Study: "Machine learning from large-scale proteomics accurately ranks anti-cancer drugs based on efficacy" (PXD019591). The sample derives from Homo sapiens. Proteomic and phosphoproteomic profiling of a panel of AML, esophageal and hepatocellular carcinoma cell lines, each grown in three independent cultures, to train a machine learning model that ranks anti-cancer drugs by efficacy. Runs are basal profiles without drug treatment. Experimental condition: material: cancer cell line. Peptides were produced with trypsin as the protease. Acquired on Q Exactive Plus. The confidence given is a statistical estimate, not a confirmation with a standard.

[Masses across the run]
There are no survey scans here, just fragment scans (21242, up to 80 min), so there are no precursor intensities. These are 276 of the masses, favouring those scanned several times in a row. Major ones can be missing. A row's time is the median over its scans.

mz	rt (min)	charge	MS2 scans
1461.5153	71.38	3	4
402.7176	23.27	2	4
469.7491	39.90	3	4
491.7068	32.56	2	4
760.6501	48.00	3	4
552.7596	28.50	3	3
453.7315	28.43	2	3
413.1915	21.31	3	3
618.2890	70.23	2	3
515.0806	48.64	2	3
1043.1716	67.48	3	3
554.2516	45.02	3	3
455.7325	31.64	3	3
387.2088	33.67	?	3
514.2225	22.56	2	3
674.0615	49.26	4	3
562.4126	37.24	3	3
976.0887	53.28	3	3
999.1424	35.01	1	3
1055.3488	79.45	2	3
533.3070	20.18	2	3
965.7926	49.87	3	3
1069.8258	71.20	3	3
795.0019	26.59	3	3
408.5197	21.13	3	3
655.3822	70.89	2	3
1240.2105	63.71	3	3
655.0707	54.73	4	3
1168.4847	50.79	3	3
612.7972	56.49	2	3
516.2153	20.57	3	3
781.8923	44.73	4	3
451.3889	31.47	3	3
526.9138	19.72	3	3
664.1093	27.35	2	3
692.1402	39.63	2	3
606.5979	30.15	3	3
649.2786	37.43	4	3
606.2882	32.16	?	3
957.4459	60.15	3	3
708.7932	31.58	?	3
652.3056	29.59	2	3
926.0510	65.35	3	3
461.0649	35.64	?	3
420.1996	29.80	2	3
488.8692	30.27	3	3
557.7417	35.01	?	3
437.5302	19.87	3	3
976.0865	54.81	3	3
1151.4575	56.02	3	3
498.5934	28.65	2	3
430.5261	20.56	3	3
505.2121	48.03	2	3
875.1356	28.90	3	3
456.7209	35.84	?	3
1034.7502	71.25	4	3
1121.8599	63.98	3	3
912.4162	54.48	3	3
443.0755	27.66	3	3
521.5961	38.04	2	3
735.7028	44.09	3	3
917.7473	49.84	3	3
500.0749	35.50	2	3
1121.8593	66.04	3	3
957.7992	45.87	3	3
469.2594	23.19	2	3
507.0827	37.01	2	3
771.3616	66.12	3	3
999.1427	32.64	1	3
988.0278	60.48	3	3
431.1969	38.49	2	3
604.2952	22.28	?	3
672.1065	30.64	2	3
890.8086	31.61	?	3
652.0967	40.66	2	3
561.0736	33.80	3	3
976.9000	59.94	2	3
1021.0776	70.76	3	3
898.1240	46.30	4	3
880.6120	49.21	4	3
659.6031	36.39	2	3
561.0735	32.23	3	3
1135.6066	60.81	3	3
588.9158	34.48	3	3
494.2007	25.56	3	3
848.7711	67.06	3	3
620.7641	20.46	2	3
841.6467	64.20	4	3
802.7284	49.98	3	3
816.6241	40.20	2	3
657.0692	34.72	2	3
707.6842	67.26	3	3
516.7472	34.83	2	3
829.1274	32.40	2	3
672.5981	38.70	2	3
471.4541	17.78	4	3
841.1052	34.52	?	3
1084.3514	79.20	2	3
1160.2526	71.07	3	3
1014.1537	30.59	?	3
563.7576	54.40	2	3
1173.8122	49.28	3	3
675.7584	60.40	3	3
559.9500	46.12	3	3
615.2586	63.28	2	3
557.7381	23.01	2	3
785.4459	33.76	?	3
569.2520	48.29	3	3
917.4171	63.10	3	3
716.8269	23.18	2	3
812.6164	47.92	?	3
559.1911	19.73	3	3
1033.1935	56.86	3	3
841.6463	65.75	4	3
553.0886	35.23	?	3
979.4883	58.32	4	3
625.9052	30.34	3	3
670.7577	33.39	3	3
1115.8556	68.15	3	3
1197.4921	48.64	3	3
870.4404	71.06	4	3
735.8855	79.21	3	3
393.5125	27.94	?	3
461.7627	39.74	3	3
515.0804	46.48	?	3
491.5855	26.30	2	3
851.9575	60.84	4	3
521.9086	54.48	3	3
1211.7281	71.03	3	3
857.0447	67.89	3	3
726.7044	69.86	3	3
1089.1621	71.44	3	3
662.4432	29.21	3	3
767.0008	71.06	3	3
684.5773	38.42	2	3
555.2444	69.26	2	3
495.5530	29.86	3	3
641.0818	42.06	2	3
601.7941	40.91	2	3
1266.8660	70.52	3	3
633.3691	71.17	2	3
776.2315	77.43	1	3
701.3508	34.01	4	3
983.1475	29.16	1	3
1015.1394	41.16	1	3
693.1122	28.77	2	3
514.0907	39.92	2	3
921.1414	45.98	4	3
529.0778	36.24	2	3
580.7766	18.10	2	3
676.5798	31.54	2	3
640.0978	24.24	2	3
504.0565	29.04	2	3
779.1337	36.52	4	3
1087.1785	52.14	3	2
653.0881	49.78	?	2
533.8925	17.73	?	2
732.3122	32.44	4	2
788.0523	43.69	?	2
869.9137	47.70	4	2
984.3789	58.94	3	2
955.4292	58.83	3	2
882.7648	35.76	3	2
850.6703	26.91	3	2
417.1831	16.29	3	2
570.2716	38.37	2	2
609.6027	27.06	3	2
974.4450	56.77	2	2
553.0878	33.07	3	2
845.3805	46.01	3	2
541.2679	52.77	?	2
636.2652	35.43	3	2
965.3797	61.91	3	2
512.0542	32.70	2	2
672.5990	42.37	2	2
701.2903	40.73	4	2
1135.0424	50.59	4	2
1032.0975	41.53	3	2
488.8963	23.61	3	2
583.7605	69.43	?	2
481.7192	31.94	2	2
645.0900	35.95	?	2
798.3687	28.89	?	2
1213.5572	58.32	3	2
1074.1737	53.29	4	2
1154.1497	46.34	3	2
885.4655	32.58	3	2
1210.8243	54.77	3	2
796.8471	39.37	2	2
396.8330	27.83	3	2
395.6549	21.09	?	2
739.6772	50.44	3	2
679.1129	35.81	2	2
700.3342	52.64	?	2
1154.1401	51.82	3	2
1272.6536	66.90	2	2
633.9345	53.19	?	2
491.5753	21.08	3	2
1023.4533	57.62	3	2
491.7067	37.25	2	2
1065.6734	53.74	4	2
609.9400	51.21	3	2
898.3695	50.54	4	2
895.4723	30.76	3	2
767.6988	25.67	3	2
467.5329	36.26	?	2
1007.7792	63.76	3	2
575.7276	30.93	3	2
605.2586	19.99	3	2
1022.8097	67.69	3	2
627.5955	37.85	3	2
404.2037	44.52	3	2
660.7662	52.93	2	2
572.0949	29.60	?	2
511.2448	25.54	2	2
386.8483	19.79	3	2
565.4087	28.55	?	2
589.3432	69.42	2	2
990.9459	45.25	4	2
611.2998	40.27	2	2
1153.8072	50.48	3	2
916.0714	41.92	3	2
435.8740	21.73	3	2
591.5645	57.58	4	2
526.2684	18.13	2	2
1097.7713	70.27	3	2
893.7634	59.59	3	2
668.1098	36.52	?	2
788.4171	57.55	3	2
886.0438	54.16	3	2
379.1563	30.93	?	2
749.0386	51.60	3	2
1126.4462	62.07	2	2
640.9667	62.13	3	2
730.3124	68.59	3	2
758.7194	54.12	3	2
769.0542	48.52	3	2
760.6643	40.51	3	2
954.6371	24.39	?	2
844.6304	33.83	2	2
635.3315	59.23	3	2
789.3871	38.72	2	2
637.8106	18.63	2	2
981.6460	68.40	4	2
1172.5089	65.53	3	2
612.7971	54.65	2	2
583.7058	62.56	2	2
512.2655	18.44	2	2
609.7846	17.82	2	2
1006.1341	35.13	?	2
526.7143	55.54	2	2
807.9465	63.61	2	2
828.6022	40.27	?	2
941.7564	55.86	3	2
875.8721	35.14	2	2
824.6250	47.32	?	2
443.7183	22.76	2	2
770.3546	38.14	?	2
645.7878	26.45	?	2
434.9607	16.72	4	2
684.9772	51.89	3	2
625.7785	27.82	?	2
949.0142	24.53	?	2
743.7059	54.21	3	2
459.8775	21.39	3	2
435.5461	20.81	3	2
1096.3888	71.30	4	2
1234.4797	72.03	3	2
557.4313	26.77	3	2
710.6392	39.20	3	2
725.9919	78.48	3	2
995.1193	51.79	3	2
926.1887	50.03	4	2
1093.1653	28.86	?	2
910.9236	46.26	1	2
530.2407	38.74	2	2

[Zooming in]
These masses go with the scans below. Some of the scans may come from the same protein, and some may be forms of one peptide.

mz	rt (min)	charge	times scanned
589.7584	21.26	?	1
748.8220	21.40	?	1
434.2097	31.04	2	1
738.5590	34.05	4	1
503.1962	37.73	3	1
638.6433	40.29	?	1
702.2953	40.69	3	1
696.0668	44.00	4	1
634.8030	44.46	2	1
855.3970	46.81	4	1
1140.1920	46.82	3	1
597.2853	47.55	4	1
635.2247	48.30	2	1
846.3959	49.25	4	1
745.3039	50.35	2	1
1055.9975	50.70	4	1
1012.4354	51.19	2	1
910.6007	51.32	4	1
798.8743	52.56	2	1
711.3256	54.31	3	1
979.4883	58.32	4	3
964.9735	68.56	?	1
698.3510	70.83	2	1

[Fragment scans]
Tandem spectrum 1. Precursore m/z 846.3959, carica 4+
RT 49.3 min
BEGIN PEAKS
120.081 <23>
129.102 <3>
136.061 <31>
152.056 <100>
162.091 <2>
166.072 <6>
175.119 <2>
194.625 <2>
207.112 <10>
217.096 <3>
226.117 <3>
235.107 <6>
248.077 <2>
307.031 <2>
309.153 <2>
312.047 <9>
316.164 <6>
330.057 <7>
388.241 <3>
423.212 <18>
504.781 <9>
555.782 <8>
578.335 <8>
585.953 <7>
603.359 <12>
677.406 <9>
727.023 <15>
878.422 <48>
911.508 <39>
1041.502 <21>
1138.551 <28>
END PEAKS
Possible sequences:
1. FSVIRPQT[Phospho]PPPQTPSSC[Carbamidomethyl]LTPVS[Phospho]PGTSDGRR, 0.70
2. FSVIRPQT[Phospho]PPPQTPSSC[Carbamidomethyl]LT[Phospho]PVSPGTSDGRR, 0.05
The peaks do not settle the modification site.
Source protein: Structure-specific endonuclease subunit SLX4 (SLX4, Q8IY92), if the peptide is right
Peaks accounted for, assuming the first: 878.42 y(17)-H3PO4²⁺; 911.51 b(8)-H3PO4; 1138.55 y(22)-H3PO4²⁺; 120.08 immonium F; 1041.50 y(20)-H3PO4²⁺; 423.21 y(8)²⁺; 603.36 b(5); 207.11 a(2); 504.78 b(9)-H3PO4²⁺; 555.78 y(11)-H3PO4²⁺; 316.16 b(3)-H2O; 235.11 b(2); 388.24 y(3); 226.12 internal PQ; 217.10 b(2)-H2O; 194.63 y(3)²⁺; 175.12 y(1)

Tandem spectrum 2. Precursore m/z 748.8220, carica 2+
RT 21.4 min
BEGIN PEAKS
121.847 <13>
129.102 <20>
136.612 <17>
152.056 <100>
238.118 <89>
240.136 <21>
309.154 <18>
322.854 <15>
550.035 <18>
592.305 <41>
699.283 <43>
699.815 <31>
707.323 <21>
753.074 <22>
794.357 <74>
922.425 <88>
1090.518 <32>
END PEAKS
Possible sequences:
1. [Gln->pyro-Glu]-QKS[Phospho]PAQSDSTTQR, 0.99
Source protein: AF4/FMR2 family member 4 (AFF4, Q9UHB7)
Peaks accounted for: 922.43 y(8); 794.36 y(7); 592.31 y(5); 1090.52 y(10); 240.14 b(2); 707.32 y(6); 309.15 b(3)-H3PO4

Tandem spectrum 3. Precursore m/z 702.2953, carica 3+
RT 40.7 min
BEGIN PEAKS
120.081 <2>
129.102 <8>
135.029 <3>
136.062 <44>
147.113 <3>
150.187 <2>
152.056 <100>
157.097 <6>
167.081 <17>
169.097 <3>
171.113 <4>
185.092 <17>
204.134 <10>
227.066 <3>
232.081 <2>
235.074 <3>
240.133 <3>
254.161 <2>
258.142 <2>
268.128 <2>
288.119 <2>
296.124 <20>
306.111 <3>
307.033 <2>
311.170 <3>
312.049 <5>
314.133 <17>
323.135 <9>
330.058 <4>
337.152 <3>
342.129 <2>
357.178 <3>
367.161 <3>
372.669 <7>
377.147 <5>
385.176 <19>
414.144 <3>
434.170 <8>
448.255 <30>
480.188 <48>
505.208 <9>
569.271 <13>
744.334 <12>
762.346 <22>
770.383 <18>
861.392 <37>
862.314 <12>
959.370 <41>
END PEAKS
Possible sequences:
1. VASM[Oxidation]AQSAPSEAPSC[Carbamidomethyl]S[Phospho]PFGK, 0.80
2. VASM[Oxidation]AQSAPSEAPS[Phospho]C[Carbamidomethyl]SPFGK, 0.10
The peaks do not settle the modification site.
Source protein: 55 kDa erythrocyte membrane protein (MPP1, Q00013)
Peaks accounted for, assuming the first: 480.19 y(8)²⁺; 959.37 y(8); 861.39 y(8)-H3PO4; 448.26 y(4); 762.35 b(8); 296.12 internal PSE-H2O; 314.13 internal PSE; 744.33 b(8)-H2O; 862.31 y(7); 204.13 y(2); 129.10 y(1)-H2O; 434.17 internal SM[Oxidation]AQ; 377.15 internal ASM[Oxidation]A; 171.11 b(2); 306.11 internal ASM[Oxidation]; 147.11 y(1); 240.13 b(3)-H2O; 258.14 b(3); 288.12 internal SEA; 120.08 immonium F

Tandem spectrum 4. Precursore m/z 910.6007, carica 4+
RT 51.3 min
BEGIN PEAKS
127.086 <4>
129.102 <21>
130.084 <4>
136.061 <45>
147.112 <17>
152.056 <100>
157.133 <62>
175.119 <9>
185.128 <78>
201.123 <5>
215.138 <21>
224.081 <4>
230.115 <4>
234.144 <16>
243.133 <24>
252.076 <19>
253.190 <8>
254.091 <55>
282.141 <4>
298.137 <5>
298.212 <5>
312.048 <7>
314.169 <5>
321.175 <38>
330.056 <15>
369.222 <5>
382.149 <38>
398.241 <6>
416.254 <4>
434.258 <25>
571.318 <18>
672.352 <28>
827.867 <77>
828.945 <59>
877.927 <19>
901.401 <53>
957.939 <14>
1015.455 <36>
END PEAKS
Possible sequences:
1. IALES[Phospho]EGRPEEQMESDNC[Carbamidomethyl]S[Phospho]GGDDDWTHLSSK, 0.20
2. IALES[Phospho]EGRPEEQMES[Phospho]DNC[Carbamidomethyl]SGGDDDWTHLSSK, 0.15
3. IALESEGRPEEQMES[Phospho]DNC[Carbamidomethyl]S[Phospho]GGDDDWTHLSSK, 0.10
The peaks do not settle the modification site.
Source protein: Sequestosome-1 (SQSTM1, Q13501), if the peptide is right
Peaks accounted for, assuming the first: 185.13 b(2); 157.13 a(2); 321.18 y(3); 1015.46 b(9)-H2O; 434.26 y(4); 129.10 y(1)-H2O; 571.32 y(5); 147.11 y(1); 234.14 y(2); 298.21 b(3); 314.17 internal ALE; 130.08 y(1)-NH3

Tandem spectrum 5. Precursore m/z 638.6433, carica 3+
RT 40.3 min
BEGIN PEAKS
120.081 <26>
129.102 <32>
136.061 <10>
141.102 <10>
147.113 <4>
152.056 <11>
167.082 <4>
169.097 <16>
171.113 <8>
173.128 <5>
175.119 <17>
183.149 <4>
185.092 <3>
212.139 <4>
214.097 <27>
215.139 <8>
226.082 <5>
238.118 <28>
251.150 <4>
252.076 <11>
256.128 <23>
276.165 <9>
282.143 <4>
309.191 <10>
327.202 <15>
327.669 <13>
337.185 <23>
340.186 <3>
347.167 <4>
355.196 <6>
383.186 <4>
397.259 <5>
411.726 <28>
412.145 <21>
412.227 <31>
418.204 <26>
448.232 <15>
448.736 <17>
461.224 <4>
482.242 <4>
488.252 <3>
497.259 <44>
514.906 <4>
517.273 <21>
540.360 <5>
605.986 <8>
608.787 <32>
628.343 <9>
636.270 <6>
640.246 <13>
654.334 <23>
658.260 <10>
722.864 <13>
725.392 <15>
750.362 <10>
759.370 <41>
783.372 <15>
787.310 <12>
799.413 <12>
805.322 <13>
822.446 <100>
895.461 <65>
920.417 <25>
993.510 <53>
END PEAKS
Possible sequences:
1. KT[Phospho]PSQEGLPLEHVAGDR, 0.85
2. KTPS[Phospho]QEGLPLEHVAGDR, 0.10
The peaks do not settle the modification site.
Source protein: tRNA (uracil-5-)-methyltransferase homolog A (TRMT2A, Q8IZ69)
Peaks accounted for, assuming the first: 993.51 y(9); 497.26 y(9)²⁺; 418.20 y(4); 654.33 y(6); 517.27 y(5); 175.12 y(1); 448.74 y(8)²⁺; 783.37 y(7); 327.67 y(6)²⁺; 309.19 b(3)-H3PO4; 605.99 prec-H3PO4³⁺; 383.19 y(7)-H2O²⁺; 347.17 y(3); 212.14 b(2)-H3PO4; 340.19 internal PLE; 488.25 y(9)-H2O²⁺

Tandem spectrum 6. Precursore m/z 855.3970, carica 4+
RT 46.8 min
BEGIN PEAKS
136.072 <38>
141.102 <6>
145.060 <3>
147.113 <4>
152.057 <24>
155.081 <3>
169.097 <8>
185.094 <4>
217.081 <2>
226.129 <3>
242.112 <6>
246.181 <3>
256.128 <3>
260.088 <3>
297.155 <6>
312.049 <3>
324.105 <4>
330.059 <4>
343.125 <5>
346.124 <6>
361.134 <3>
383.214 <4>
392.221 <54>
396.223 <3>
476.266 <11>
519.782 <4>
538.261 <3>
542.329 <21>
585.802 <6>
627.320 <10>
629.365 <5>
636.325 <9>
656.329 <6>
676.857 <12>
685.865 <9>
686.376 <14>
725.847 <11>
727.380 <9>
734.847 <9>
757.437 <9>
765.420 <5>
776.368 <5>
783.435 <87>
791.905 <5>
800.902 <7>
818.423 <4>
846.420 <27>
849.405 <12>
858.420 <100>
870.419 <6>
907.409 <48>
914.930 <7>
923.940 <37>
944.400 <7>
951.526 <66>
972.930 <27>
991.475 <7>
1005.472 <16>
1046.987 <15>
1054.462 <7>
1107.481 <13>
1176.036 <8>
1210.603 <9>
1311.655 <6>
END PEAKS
Possible sequences:
1. S[Phospho]RPEAVSHPLNTVTEDMYTN[Deamidated]GSPAPGSPAQVK, 0.90
Source protein: 55 kDa erythrocyte membrane protein (MPP1, Q00013)
Peaks accounted for: 858.42 b(16)-H3PO4²⁺; 783.44 y(8); 951.53 y(10); 392.22 y(8)²⁺; 907.41 b(16)²⁺; 923.94 b(17)-H3PO4²⁺; 972.93 b(17)²⁺; 846.42 b(8)-H3PO4; 542.33 y(5); 1005.47 b(18)-H3PO4²⁺; 686.38 y(7); 476.27 y(10)²⁺; 725.85 b(13)-H2O²⁺; 1210.60 y(13); 734.85 b(13)²⁺; 636.33 b(12)-H3PO4²⁺; 685.87 b(13)-H3PO4²⁺; 169.10 internal PA; 800.90 b(15)-H3PO4²⁺; 1054.46 b(18)²⁺; 944.40 b(8); 297.16 internal PAQ; 141.10 internal PA-CO; 242.11 internal GSP; 585.80 b(11)-H3PO4²⁺; 346.12 internal TED; 1311.66 y(14); 656.33 y(14)²⁺; 629.37 y(6); 776.37 b(14)-H2O²⁺; 765.42 y(8)-H2O; 324.11 b(2); 383.21 y(8)-H2O²⁺; 147.11 y(1); 519.78 y(11)²⁺; 185.09 internal SP; 145.06 internal GS; 256.13 internal SPA; 538.26 internal PGSPAQ; 361.13 internal TN[Deamidated]GS; 155.08 internal PG; 226.13 b(2)-H3PO4; 260.09 internal N[Deamidated]GS; 396.22 internal PAQV; 246.18 y(2); 217.08 internal TN[Deamidated]

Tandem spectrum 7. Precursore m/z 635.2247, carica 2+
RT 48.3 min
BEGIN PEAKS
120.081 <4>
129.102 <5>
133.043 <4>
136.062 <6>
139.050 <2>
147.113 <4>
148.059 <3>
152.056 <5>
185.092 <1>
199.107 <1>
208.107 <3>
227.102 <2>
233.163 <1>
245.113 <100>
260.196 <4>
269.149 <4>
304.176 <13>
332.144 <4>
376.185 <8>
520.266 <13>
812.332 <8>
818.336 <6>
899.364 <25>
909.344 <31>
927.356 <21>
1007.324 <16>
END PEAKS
Possible sequences:
1. RFS[Phospho]FC[Carbamidomethyl]C[Carbamidomethyl]SPE, 0.98
Source protein: Sequestosome-1 (SQSTM1, Q13501)
Peaks accounted for: 245.11 y(2); 927.36 b(7)-H3PO4; 1007.32 b(7)-H2O; 304.18 b(2); 520.27 b(4)-H3PO4; 133.04 immonium C(cam); 332.14 y(3); 120.08 immonium F; 148.06 y(1); 227.10 y(2)-H2O; 185.09 internal SP

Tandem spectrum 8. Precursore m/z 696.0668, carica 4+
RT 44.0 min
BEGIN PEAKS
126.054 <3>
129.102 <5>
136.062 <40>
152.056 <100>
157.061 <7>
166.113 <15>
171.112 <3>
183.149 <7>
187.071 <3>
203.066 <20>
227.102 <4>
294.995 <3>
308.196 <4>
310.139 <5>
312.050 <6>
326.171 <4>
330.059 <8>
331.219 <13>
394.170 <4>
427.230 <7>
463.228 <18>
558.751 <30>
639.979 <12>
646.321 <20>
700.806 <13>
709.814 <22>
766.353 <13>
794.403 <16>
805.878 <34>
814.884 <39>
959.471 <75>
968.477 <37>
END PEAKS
Possible sequences:
1. SDT[Phospho]PEVHPPLPISQSPENESNDRR, 0.85
Source protein: Histone-lysine N-methyltransferase 2A (KMT2A, Q03164)
Peaks accounted for: 959.47 y(17)-H2O²⁺; 814.88 y(14)²⁺; 968.48 y(17)²⁺; 805.88 y(14)-H2O²⁺; 558.75 y(9)²⁺; 709.81 y(12)²⁺; 203.07 b(2); 463.23 internal PEVH; 166.11 y(2)²⁺; 766.35 y(13)²⁺; 331.22 y(2); 700.81 y(12)-H2O²⁺; 326.17 internal PEV; 227.10 internal PE; 308.20 internal PPL

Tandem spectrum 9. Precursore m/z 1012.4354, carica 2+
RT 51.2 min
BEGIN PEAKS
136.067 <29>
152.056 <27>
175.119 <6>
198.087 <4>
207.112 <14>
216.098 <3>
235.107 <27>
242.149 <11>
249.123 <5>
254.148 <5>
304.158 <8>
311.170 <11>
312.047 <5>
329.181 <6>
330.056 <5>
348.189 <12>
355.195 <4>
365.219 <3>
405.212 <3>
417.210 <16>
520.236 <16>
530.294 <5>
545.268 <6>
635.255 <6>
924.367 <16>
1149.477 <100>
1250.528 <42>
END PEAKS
Possible sequences:
1. AYLQSITPQGYS[Phospho]DSEER, 0.98
Source protein: Zinc finger E-box-binding homeobox 2 (ZEB2, O60315)
Peaks accounted for: 1149.48 y(10)-H3PO4; 1250.53 y(11)-H3PO4; 235.11 b(2); 520.24 y(4); 924.37 y(8)-H3PO4; 207.11 a(2); 348.19 b(3); 242.15 internal LQ; 311.17 internal LQS-H2O; 304.16 y(2); 329.18 internal LQS; 175.12 y(1); 635.26 y(5); 545.27 b(5)-H2O; 198.09 internal QS-H2O; 405.21 internal YLQ; 216.10 internal QS

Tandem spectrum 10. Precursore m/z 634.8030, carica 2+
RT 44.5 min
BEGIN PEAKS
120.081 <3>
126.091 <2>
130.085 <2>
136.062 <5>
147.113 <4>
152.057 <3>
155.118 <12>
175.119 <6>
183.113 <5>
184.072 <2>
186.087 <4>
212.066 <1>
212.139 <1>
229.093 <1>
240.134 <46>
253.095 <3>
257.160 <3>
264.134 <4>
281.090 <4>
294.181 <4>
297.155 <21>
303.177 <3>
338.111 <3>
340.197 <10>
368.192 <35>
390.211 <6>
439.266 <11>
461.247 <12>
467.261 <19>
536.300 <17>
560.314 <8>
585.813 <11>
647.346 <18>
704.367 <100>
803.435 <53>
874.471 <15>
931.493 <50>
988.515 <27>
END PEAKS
Possible sequences:
1. S[Phospho]LGGAVGSVASGAR, 0.99
Source protein: E3 ubiquitin-protein ligase ZNRF2 (ZNRF2, Q8NHG8)
Peaks accounted for: 704.37 y(8); 803.44 y(9); 931.49 y(11); 240.13 b(3)-H3PO4; 368.19 b(5)-H3PO4; 988.52 y(12); 297.16 b(4)-H3PO4; 467.26 b(6)-H3PO4; 647.35 y(7); 874.47 y(10); 461.25 y(5); 585.81 prec-H3PO4²⁺; 560.31 y(6); 175.12 y(1); 390.21 y(4); 183.11 b(2)-H3PO4; 186.09 internal GGA; 281.09 b(2); 253.10 a(2); 338.11 b(3); 303.18 y(3)

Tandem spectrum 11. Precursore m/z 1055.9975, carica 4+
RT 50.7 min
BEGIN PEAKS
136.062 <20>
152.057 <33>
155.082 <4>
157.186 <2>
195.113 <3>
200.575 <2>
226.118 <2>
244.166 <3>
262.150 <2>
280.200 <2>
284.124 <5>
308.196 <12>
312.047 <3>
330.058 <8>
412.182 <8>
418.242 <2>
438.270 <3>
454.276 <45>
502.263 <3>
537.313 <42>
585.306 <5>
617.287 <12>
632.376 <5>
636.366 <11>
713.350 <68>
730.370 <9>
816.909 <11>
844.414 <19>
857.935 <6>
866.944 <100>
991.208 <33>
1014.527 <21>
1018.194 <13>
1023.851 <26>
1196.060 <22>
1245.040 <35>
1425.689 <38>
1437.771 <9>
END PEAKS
Possible sequences:
1. KNSQQDLNT[Phospho]PDTRPAGLEEADQPPLPGEQGINLDNSGPK, 0.40
2. KNS[Phospho]QQDLNTPDTRPAGLEEADQPPLPGEQGINLDNSGPK, 0.15
The peaks do not settle the modification site.
Source protein: Nuclear receptor coactivator 6 (NCOA6, Q14686), if the peptide is right
Peaks accounted for, assuming the first: 866.94 y(17)²⁺; 713.35 y(14)²⁺; 1425.69 y(14); 1245.04 b(22)²⁺; 1196.06 b(22)-H3PO4²⁺; 1014.53 y(10); 844.41 y(8); 617.29 y(6); 308.20 internal PPL; 730.37 y(7); 412.18 internal ADQP; 857.94 y(17)-H2O²⁺; 284.12 internal PGE; 155.08 internal PG; 502.26 y(5); 244.17 y(2); 195.11 internal PP; 226.12 b(2)-NH3

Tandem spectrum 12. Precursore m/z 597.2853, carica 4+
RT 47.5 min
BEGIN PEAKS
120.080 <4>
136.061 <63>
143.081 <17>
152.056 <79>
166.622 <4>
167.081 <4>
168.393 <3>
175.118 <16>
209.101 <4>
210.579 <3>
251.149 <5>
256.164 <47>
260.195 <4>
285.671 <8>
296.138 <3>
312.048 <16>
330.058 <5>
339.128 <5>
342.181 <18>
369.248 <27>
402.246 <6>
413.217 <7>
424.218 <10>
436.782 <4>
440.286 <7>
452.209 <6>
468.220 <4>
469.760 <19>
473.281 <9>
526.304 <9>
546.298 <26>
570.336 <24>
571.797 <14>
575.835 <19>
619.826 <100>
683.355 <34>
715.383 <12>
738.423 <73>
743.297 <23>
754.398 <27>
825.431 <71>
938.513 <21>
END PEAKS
Possible sequences:
1. S[Phospho]PTM[Oxidation]EQAVQTASAHLPAPAAVGR, 0.90
Source protein: Protein LSM14 homolog A (LSM14A, Q8ND56)
Peaks accounted for: 738.42 y(8); 570.34 y(6); 743.30 b(7)-H3PO4; 175.12 y(1); 715.38 y(15)-NH3²⁺; 473.28 y(5); 285.67 y(6)²⁺; 402.25 y(4); 167.08 b(2)-H3PO4

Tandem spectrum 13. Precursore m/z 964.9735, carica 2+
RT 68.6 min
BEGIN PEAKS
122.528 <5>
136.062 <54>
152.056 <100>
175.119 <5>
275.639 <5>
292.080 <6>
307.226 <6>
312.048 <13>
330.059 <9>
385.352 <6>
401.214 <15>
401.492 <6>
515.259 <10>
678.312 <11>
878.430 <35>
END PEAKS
Possible sequences:
1. ITIS[Phospho]SLQDLSIYNPER, 0.35
2. ITISS[Phospho]LQDLSIYNPER, 0.35
3. IT[Phospho]ISSLQDLSIYNPER, 0.15
The peaks do not settle the modification site.
Source protein: Insulin-like growth factor 2 mRNA-binding protein 2 (IGF2BP2, Q9Y6M1)
Peaks accounted for, assuming the first: 878.43 y(7); 401.21 y(3); 678.31 y(5); 515.26 y(4); 175.12 y(1)

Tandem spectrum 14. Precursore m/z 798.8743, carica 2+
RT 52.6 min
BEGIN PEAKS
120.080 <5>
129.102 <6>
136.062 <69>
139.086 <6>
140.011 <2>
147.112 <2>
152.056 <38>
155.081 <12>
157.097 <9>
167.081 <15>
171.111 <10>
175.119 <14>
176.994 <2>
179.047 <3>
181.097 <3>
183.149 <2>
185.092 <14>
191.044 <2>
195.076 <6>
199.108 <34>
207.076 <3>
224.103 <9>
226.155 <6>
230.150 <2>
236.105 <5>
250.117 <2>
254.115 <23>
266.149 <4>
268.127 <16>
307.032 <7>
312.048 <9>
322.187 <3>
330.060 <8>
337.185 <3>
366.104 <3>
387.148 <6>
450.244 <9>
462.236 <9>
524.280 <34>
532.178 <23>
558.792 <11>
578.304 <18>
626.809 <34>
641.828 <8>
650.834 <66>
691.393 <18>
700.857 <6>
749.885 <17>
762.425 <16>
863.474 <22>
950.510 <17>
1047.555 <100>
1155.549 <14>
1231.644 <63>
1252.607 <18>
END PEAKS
Possible sequences:
1. TPS[Phospho]PSPSTALQQFR, 0.99
Source protein: Exonuclease 1 (EXO1, Q9UQ84)
Peaks accounted for: 1047.56 y(9); 650.83 y(12)-H3PO4²⁺; 1231.64 y(11); 199.11 b(2); 524.28 y(9)²⁺; 532.18 b(5)-H2O; 863.47 y(7); 691.39 y(5); 578.30 y(4); 749.89 prec-H3PO4²⁺; 950.51 y(8); 762.43 y(6); 268.13 b(3)-H3PO4; 167.08 internal PS-H2O; 185.09 internal PS; 175.12 y(1); 558.79 y(10)-H2O²⁺; 171.11 a(2); 157.10 internal PS-CO; 450.24 y(3); 120.08 immonium F; 322.19 y(2); 366.10 b(3); 181.10 b(2)-H2O

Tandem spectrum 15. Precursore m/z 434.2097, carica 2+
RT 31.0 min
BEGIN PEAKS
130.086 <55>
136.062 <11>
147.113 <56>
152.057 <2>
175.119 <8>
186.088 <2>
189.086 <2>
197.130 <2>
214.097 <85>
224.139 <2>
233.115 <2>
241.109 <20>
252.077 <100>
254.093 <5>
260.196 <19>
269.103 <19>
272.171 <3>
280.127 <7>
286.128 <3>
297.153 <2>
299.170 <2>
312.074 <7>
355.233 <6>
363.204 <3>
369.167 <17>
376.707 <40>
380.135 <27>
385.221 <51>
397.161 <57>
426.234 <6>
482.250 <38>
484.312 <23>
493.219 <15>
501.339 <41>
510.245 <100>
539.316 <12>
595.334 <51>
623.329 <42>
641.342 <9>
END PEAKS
Possible sequences: not identified

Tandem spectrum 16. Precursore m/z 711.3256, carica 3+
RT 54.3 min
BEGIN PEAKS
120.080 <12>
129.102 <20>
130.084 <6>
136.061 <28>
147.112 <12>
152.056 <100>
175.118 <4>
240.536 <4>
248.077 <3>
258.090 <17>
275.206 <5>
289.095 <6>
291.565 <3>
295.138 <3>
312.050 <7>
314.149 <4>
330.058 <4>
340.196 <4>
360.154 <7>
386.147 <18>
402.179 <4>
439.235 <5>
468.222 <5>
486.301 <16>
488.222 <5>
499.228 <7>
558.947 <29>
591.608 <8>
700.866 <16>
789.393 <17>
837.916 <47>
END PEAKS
Possible sequences:
1. [Gln->pyro-Glu]-QFTPC[Carbamidomethyl]QLLADHANS[Phospho]PNKK, 0.90
Source protein: Trifunctional enzyme subunit alpha, mitochondrial (HADHA, P40939)
Peaks accounted for: 837.92 y(15)-H3PO4²⁺; 129.10 y(1)-H2O; 386.15 internal PC[Carbamidomethyl]Q; 789.39 y(14)-H3PO4²⁺; 486.30 y(4); 120.08 immonium F; 147.11 y(1); 591.61 y(15)³⁺; 499.23 internal PC[Carbamidomethyl]QL; 360.15 b(3); 130.08 y(1)-NH3; 488.22 y(8)²⁺; 439.24 y(8)-H3PO4²⁺; 275.21 y(2); 402.18 internal C[Carbamidomethyl]QL; 340.20 internal PNK

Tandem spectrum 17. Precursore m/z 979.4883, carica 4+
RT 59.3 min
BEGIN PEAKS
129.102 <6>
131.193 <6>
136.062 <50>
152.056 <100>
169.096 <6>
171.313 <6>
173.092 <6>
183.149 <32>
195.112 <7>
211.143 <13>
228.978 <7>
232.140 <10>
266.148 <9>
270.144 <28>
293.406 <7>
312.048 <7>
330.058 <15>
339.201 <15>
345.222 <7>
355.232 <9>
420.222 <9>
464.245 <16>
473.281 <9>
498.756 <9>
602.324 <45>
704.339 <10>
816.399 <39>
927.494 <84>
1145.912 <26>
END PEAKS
Possible sequences:
1. TAPLPPAS[Phospho]QTTPLQMALN[Deamidated]GKPAPPPQSQSPEVEQLGR, 0.40
2. TAPLPPASQTTPLQMALNGKPAPPPQSQS[Phospho]PEVEQLGR picked at isotope +1, 0.05
Source protein: Nuclear pore complex protein Nup98-Nup96 (NUP98, P52948), if the peptide is right
Peaks accounted for, assuming the first: 927.49 y(8); 602.32 y(5); 816.40 y(15)-NH3²⁺; 183.15 internal PL-CO; 270.14 b(3); 464.25 y(8)²⁺; 339.20 internal PLQ; 211.14 internal PL; 232.14 y(2); 473.28 y(4); 266.15 internal PPA; 498.76 y(9)-H2O²⁺; 420.22 internal PPPQ; 345.22 y(3); 195.11 internal PP; 173.09 b(2); 169.10 internal AP

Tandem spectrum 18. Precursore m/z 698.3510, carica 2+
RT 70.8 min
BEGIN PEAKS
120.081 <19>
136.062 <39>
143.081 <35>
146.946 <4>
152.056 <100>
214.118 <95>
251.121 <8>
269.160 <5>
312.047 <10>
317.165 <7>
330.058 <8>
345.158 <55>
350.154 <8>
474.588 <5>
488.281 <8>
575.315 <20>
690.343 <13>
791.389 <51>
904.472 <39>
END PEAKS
Possible sequences:
1. [Carbamyl]-VAMFLTDSNNIK, 0.90
Source protein: Lysine--tRNA ligase (KARS1, Q15046)
Peaks accounted for: 214.12 b(2); 345.16 b(3); 791.39 y(7); 904.47 y(8); 143.08 b(1); 575.32 y(5); 120.08 immonium F; 690.34 y(6); 350.15 internal AMF; 488.28 y(4); 317.17 a(3)

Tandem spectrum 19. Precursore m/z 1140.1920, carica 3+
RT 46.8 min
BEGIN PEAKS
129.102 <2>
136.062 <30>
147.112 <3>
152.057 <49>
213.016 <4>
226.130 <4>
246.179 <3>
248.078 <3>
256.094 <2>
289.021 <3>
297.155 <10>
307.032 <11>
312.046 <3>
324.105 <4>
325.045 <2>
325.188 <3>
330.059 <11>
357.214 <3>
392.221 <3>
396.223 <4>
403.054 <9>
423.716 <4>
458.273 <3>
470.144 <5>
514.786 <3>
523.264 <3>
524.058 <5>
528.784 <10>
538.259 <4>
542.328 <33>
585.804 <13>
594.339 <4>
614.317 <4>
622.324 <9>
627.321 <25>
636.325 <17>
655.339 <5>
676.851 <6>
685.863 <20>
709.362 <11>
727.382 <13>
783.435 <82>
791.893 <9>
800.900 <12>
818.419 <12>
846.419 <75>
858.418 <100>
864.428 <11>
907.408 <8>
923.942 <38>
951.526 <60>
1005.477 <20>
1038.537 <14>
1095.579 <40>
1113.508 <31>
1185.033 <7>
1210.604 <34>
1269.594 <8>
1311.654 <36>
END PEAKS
The same neutral mass as scan 6, at another charge and at about the same time. A modification may sit on another residue here, which would move the fragments between the two sites. The peaks in common include scan 6's y(1), y(2), y(5), y(8), y(8)²⁺, y(10), y(13) and y(14).
Possible sequences:
1. SRPEAVSHPLNT[Phospho]VTEDMYTN[Deamidated]GSPAPGSPAQVK, 0.90
Source protein: 55 kDa erythrocyte membrane protein (MPP1, Q00013)
Peaks accounted for: 858.42 b(16)-H3PO4²⁺; 783.44 y(8); 846.42 b(8)-H2O; 951.53 y(10); 1095.58 y(12); 923.94 b(17)-H3PO4²⁺; 1311.65 y(14); 1210.60 y(13); 542.33 y(5); 1113.51 b(20)-H3PO4²⁺; 1005.48 b(18)-H3PO4²⁺; 685.86 b(13)-H3PO4²⁺; 636.33 b(12)-H3PO4²⁺; 585.80 b(11)-H2O²⁺; 800.90 b(15)-H3PO4²⁺; 709.36 b(7)-H2O; 864.43 b(8); 528.78 b(10)-H2O²⁺; 297.16 internal PAQ; 622.32 b(6)-H2O; 907.41 b(16)²⁺; 226.13 b(2)-H2O; 423.72 b(8)-H2O²⁺; 538.26 internal PGSPAQ; 396.22 internal PAQV; 357.21 y(3)-NH3; 523.26 b(5)-H2O; 392.22 y(8)²⁺; 246.18 y(2); 147.11 y(1); 325.19 internal PLN; 129.10 y(1)-H2O

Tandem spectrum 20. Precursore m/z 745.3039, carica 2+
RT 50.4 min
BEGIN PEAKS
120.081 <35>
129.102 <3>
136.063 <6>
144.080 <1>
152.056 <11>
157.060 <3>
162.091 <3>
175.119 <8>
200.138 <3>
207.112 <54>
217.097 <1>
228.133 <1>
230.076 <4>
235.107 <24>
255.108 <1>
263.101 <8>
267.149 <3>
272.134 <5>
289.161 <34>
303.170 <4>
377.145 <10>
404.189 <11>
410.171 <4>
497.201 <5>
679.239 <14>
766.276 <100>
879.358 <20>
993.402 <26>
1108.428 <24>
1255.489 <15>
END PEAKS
Possible sequences:
1. SFFDNISC[Carbamidomethyl]DDNR, 0.99
Source protein: Protein LSM14 homolog A (LSM14A, Q8ND56)
Peaks accounted for: 766.28 y(6); 207.11 a(2); 120.08 immonium F; 289.16 y(2); 993.40 y(8); 235.11 b(2); 1108.43 y(9); 879.36 y(7); 1255.49 y(10); 679.24 y(5); 404.19 y(3); 377.15 internal FDN; 263.10 internal FD; 175.12 y(1); 497.20 b(4); 272.13 y(2)-NH3; 230.08 internal DN; 410.17 internal FFD; 200.14 internal NI-CO; 228.13 internal NI; 217.10 b(2)-H2O

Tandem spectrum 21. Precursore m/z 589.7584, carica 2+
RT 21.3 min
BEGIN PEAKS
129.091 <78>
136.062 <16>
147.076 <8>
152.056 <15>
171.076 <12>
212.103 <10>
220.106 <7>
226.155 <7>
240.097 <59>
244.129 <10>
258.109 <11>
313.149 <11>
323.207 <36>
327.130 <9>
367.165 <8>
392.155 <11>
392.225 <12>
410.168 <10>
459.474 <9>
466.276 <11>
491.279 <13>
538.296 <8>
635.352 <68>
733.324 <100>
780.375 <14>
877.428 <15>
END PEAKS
Possible sequences:
1. EQSTPPKS[Phospho]PQ, 0.99
Source protein: La-related protein 4B (LARP4B, Q92615)
Peaks accounted for: 733.32 y(6); 635.35 y(6)-H3PO4; 240.10 b(2)-H2O; 323.21 internal PPK; 313.15 y(3)-H3PO4; 258.11 b(2); 244.13 y(2); 327.13 b(3)-H2O; 538.30 y(5)-H3PO4; 147.08 y(1); 367.17 y(6)²⁺; 226.16 internal PK

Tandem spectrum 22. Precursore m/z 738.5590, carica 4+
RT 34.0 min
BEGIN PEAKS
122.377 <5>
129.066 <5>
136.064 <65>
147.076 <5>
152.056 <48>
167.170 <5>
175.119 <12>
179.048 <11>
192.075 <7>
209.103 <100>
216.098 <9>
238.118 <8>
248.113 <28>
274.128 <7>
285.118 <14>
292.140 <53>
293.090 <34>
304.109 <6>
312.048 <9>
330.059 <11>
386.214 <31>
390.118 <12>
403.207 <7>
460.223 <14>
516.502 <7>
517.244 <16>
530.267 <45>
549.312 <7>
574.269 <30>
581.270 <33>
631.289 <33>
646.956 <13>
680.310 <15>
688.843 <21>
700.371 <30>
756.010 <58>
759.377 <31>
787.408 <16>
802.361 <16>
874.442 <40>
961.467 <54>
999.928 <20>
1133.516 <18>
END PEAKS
Possible sequences:
1. AHT[Phospho]PTPGIYMGRPTHS[Phospho]GGGGGGGGGGGGGGGGR, 0.45
2. AHT[Phospho]PTPGIYMGRPT[Phospho]HSGGGGGGGGGGGGGGGGR, 0.20
3. AHT[Phospho]PT[Phospho]PGIYMGRPTHSGGGGGGGGGGGGGGGGR, 0.15
4. AHT[Phospho]PTPGIY[Phospho]MGRPTHSGGGGGGGGGGGGGGGGR, 0.05
The peaks do not settle the modification site.
Source protein: Transformer-2 protein homolog alpha (TRA2A, Q13595)
Peaks accounted for, assuming the first: 209.10 b(2); 292.14 b(3)-H3PO4; 631.29 y(9); 574.27 y(8); 999.93 y(25)-H3PO4²⁺; 1133.52 y(28)-H3PO4²⁺; 517.24 y(7); 802.36 y(12); 460.22 y(6); 175.12 y(1); 390.12 b(3); 403.21 y(5)

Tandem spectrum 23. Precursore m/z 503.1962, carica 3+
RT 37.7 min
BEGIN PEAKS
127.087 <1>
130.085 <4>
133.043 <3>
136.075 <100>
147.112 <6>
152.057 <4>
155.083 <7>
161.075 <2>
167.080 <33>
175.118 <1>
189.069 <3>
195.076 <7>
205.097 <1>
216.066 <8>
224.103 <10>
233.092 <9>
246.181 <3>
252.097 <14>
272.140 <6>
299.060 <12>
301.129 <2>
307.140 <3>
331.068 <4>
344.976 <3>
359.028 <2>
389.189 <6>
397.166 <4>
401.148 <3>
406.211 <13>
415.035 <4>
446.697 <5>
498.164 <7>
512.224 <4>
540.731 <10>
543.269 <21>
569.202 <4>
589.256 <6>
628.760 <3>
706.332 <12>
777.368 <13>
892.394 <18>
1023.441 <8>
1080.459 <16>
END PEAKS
Possible sequences:
1. YS[Phospho]PGMDAYHC[Carbamidomethyl]VK, 0.95
2. Y[Phospho]SPGMDAYHC[Carbamidomethyl]VK, 0.05
The peaks do not settle the modification site.
Source protein: Zinc finger protein Gfi-1b (GFI1B, Q5VTD9)
Peaks accounted for, assuming the first: 136.08 immonium Y; 543.27 y(4); 892.39 y(7); 1080.46 y(9); 406.21 y(3); 777.37 y(6); 706.33 y(5); 540.73 y(9)²⁺; 233.09 b(2)-H3PO4; 1023.44 y(8); 155.08 internal PG; 272.14 y(4)²⁺; 589.26 y(10)²⁺; 147.11 y(1); 389.19 y(6)²⁺; 446.70 y(7)²⁺; 130.09 y(1)-NH3; 331.07 b(2); 397.17 internal HC[Carbamidomethyl]V; 512.22 y(8)²⁺; 246.18 y(2); 401.15 internal PGMD; 189.07 internal GM; 133.04 immonium C(cam); 161.08 internal GM-CO; 301.13 internal YH; 127.09 internal PG-CO

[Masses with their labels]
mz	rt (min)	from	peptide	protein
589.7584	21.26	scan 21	EQSTPPKS[Phospho]PQ	LARP4B
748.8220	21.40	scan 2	[Gln->pyro-Glu]-QKS[Phospho]PAQSDSTTQR	AFF4
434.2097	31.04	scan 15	unknown	-
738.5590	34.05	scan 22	AHT[Phospho]PTPGIYMGRPTHS[Phospho]GGGGGGGGGGGGGGGGR (site uncertain)	TRA2A
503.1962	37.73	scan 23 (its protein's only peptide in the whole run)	YS[Phospho]PGMDAYHC[Carbamidomethyl]VK (site uncertain)	GFI1B (rests on one peptide)
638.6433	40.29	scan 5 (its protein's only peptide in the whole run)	KT[Phospho]PSQEGLPLEHVAGDR (site uncertain)	TRMT2A (rests on one peptide)
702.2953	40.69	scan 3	VASM[Oxidation]AQSAPSEAPSC[Carbamidomethyl]S[Phospho]PFGK (site uncertain)	MPP1
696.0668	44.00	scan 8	SDT[Phospho]PEVHPPLPISQSPENESNDRR	KMT2A
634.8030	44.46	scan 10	S[Phospho]LGGAVGSVASGAR	ZNRF2
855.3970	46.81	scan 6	S[Phospho]RPEAVSHPLNTVTEDMYTN[Deamidated]GSPAPGSPAQVK	MPP1
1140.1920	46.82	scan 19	SRPEAVSHPLNT[Phospho]VTEDMYTN[Deamidated]GSPAPGSPAQVK	MPP1
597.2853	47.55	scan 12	S[Phospho]PTM[Oxidation]EQAVQTASAHLPAPAAVGR	LSM14A
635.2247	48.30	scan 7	RFS[Phospho]FC[Carbamidomethyl]C[Carbamidomethyl]SPE	SQSTM1
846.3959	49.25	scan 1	FSVIRPQT[Phospho]PPPQTPSSC[Carbamidomethyl]LTPVS[Phospho]PGTSDGRR (uncertain)	SLX4, if the peptide is right
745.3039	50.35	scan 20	SFFDNISC[Carbamidomethyl]DDNR	LSM14A
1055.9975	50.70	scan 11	KNSQQDLNT[Phospho]PDTRPAGLEEADQPPLPGEQGINLDNSGPK (only a guess)	NCOA6, if the peptide is right
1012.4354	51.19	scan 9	AYLQSITPQGYS[Phospho]DSEER	ZEB2
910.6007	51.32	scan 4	IALES[Phospho]EGRPEEQMESDNC[Carbamidomethyl]S[Phospho]GGDDDWTHLSSK (only a guess)	SQSTM1, if the peptide is right
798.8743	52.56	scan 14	TPS[Phospho]PSPSTALQQFR	EXO1
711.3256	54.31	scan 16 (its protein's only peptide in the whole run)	[Gln->pyro-Glu]-QFTPC[Carbamidomethyl]QLLADHANS[Phospho]PNKK	HADHA (rests on one peptide)
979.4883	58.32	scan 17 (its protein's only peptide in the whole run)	TAPLPPAS[Phospho]QTTPLQMALN[Deamidated]GKPAPPPQSQSPEVEQLGR (only a guess)	NUP98, if the peptide is right (rests on one peptide)
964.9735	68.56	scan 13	ITIS[Phospho]SLQDLSIYNPER (site uncertain)	IGF2BP2
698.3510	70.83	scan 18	[Carbamyl]-VAMFLTDSNNIK	KARS1

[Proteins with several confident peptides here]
- Scans 3, 6 and 19: 2 peptides of 55 kDa erythrocyte membrane protein (MPP1, Q00013). These scans cover residues 31-62 and 228-247 of its 466 residues.
- Scans 12 and 20: 2 peptides of Protein LSM14 homolog A (LSM14A, Q8ND56). These scans cover residues 192-214 and 368-379 of its 463 residues.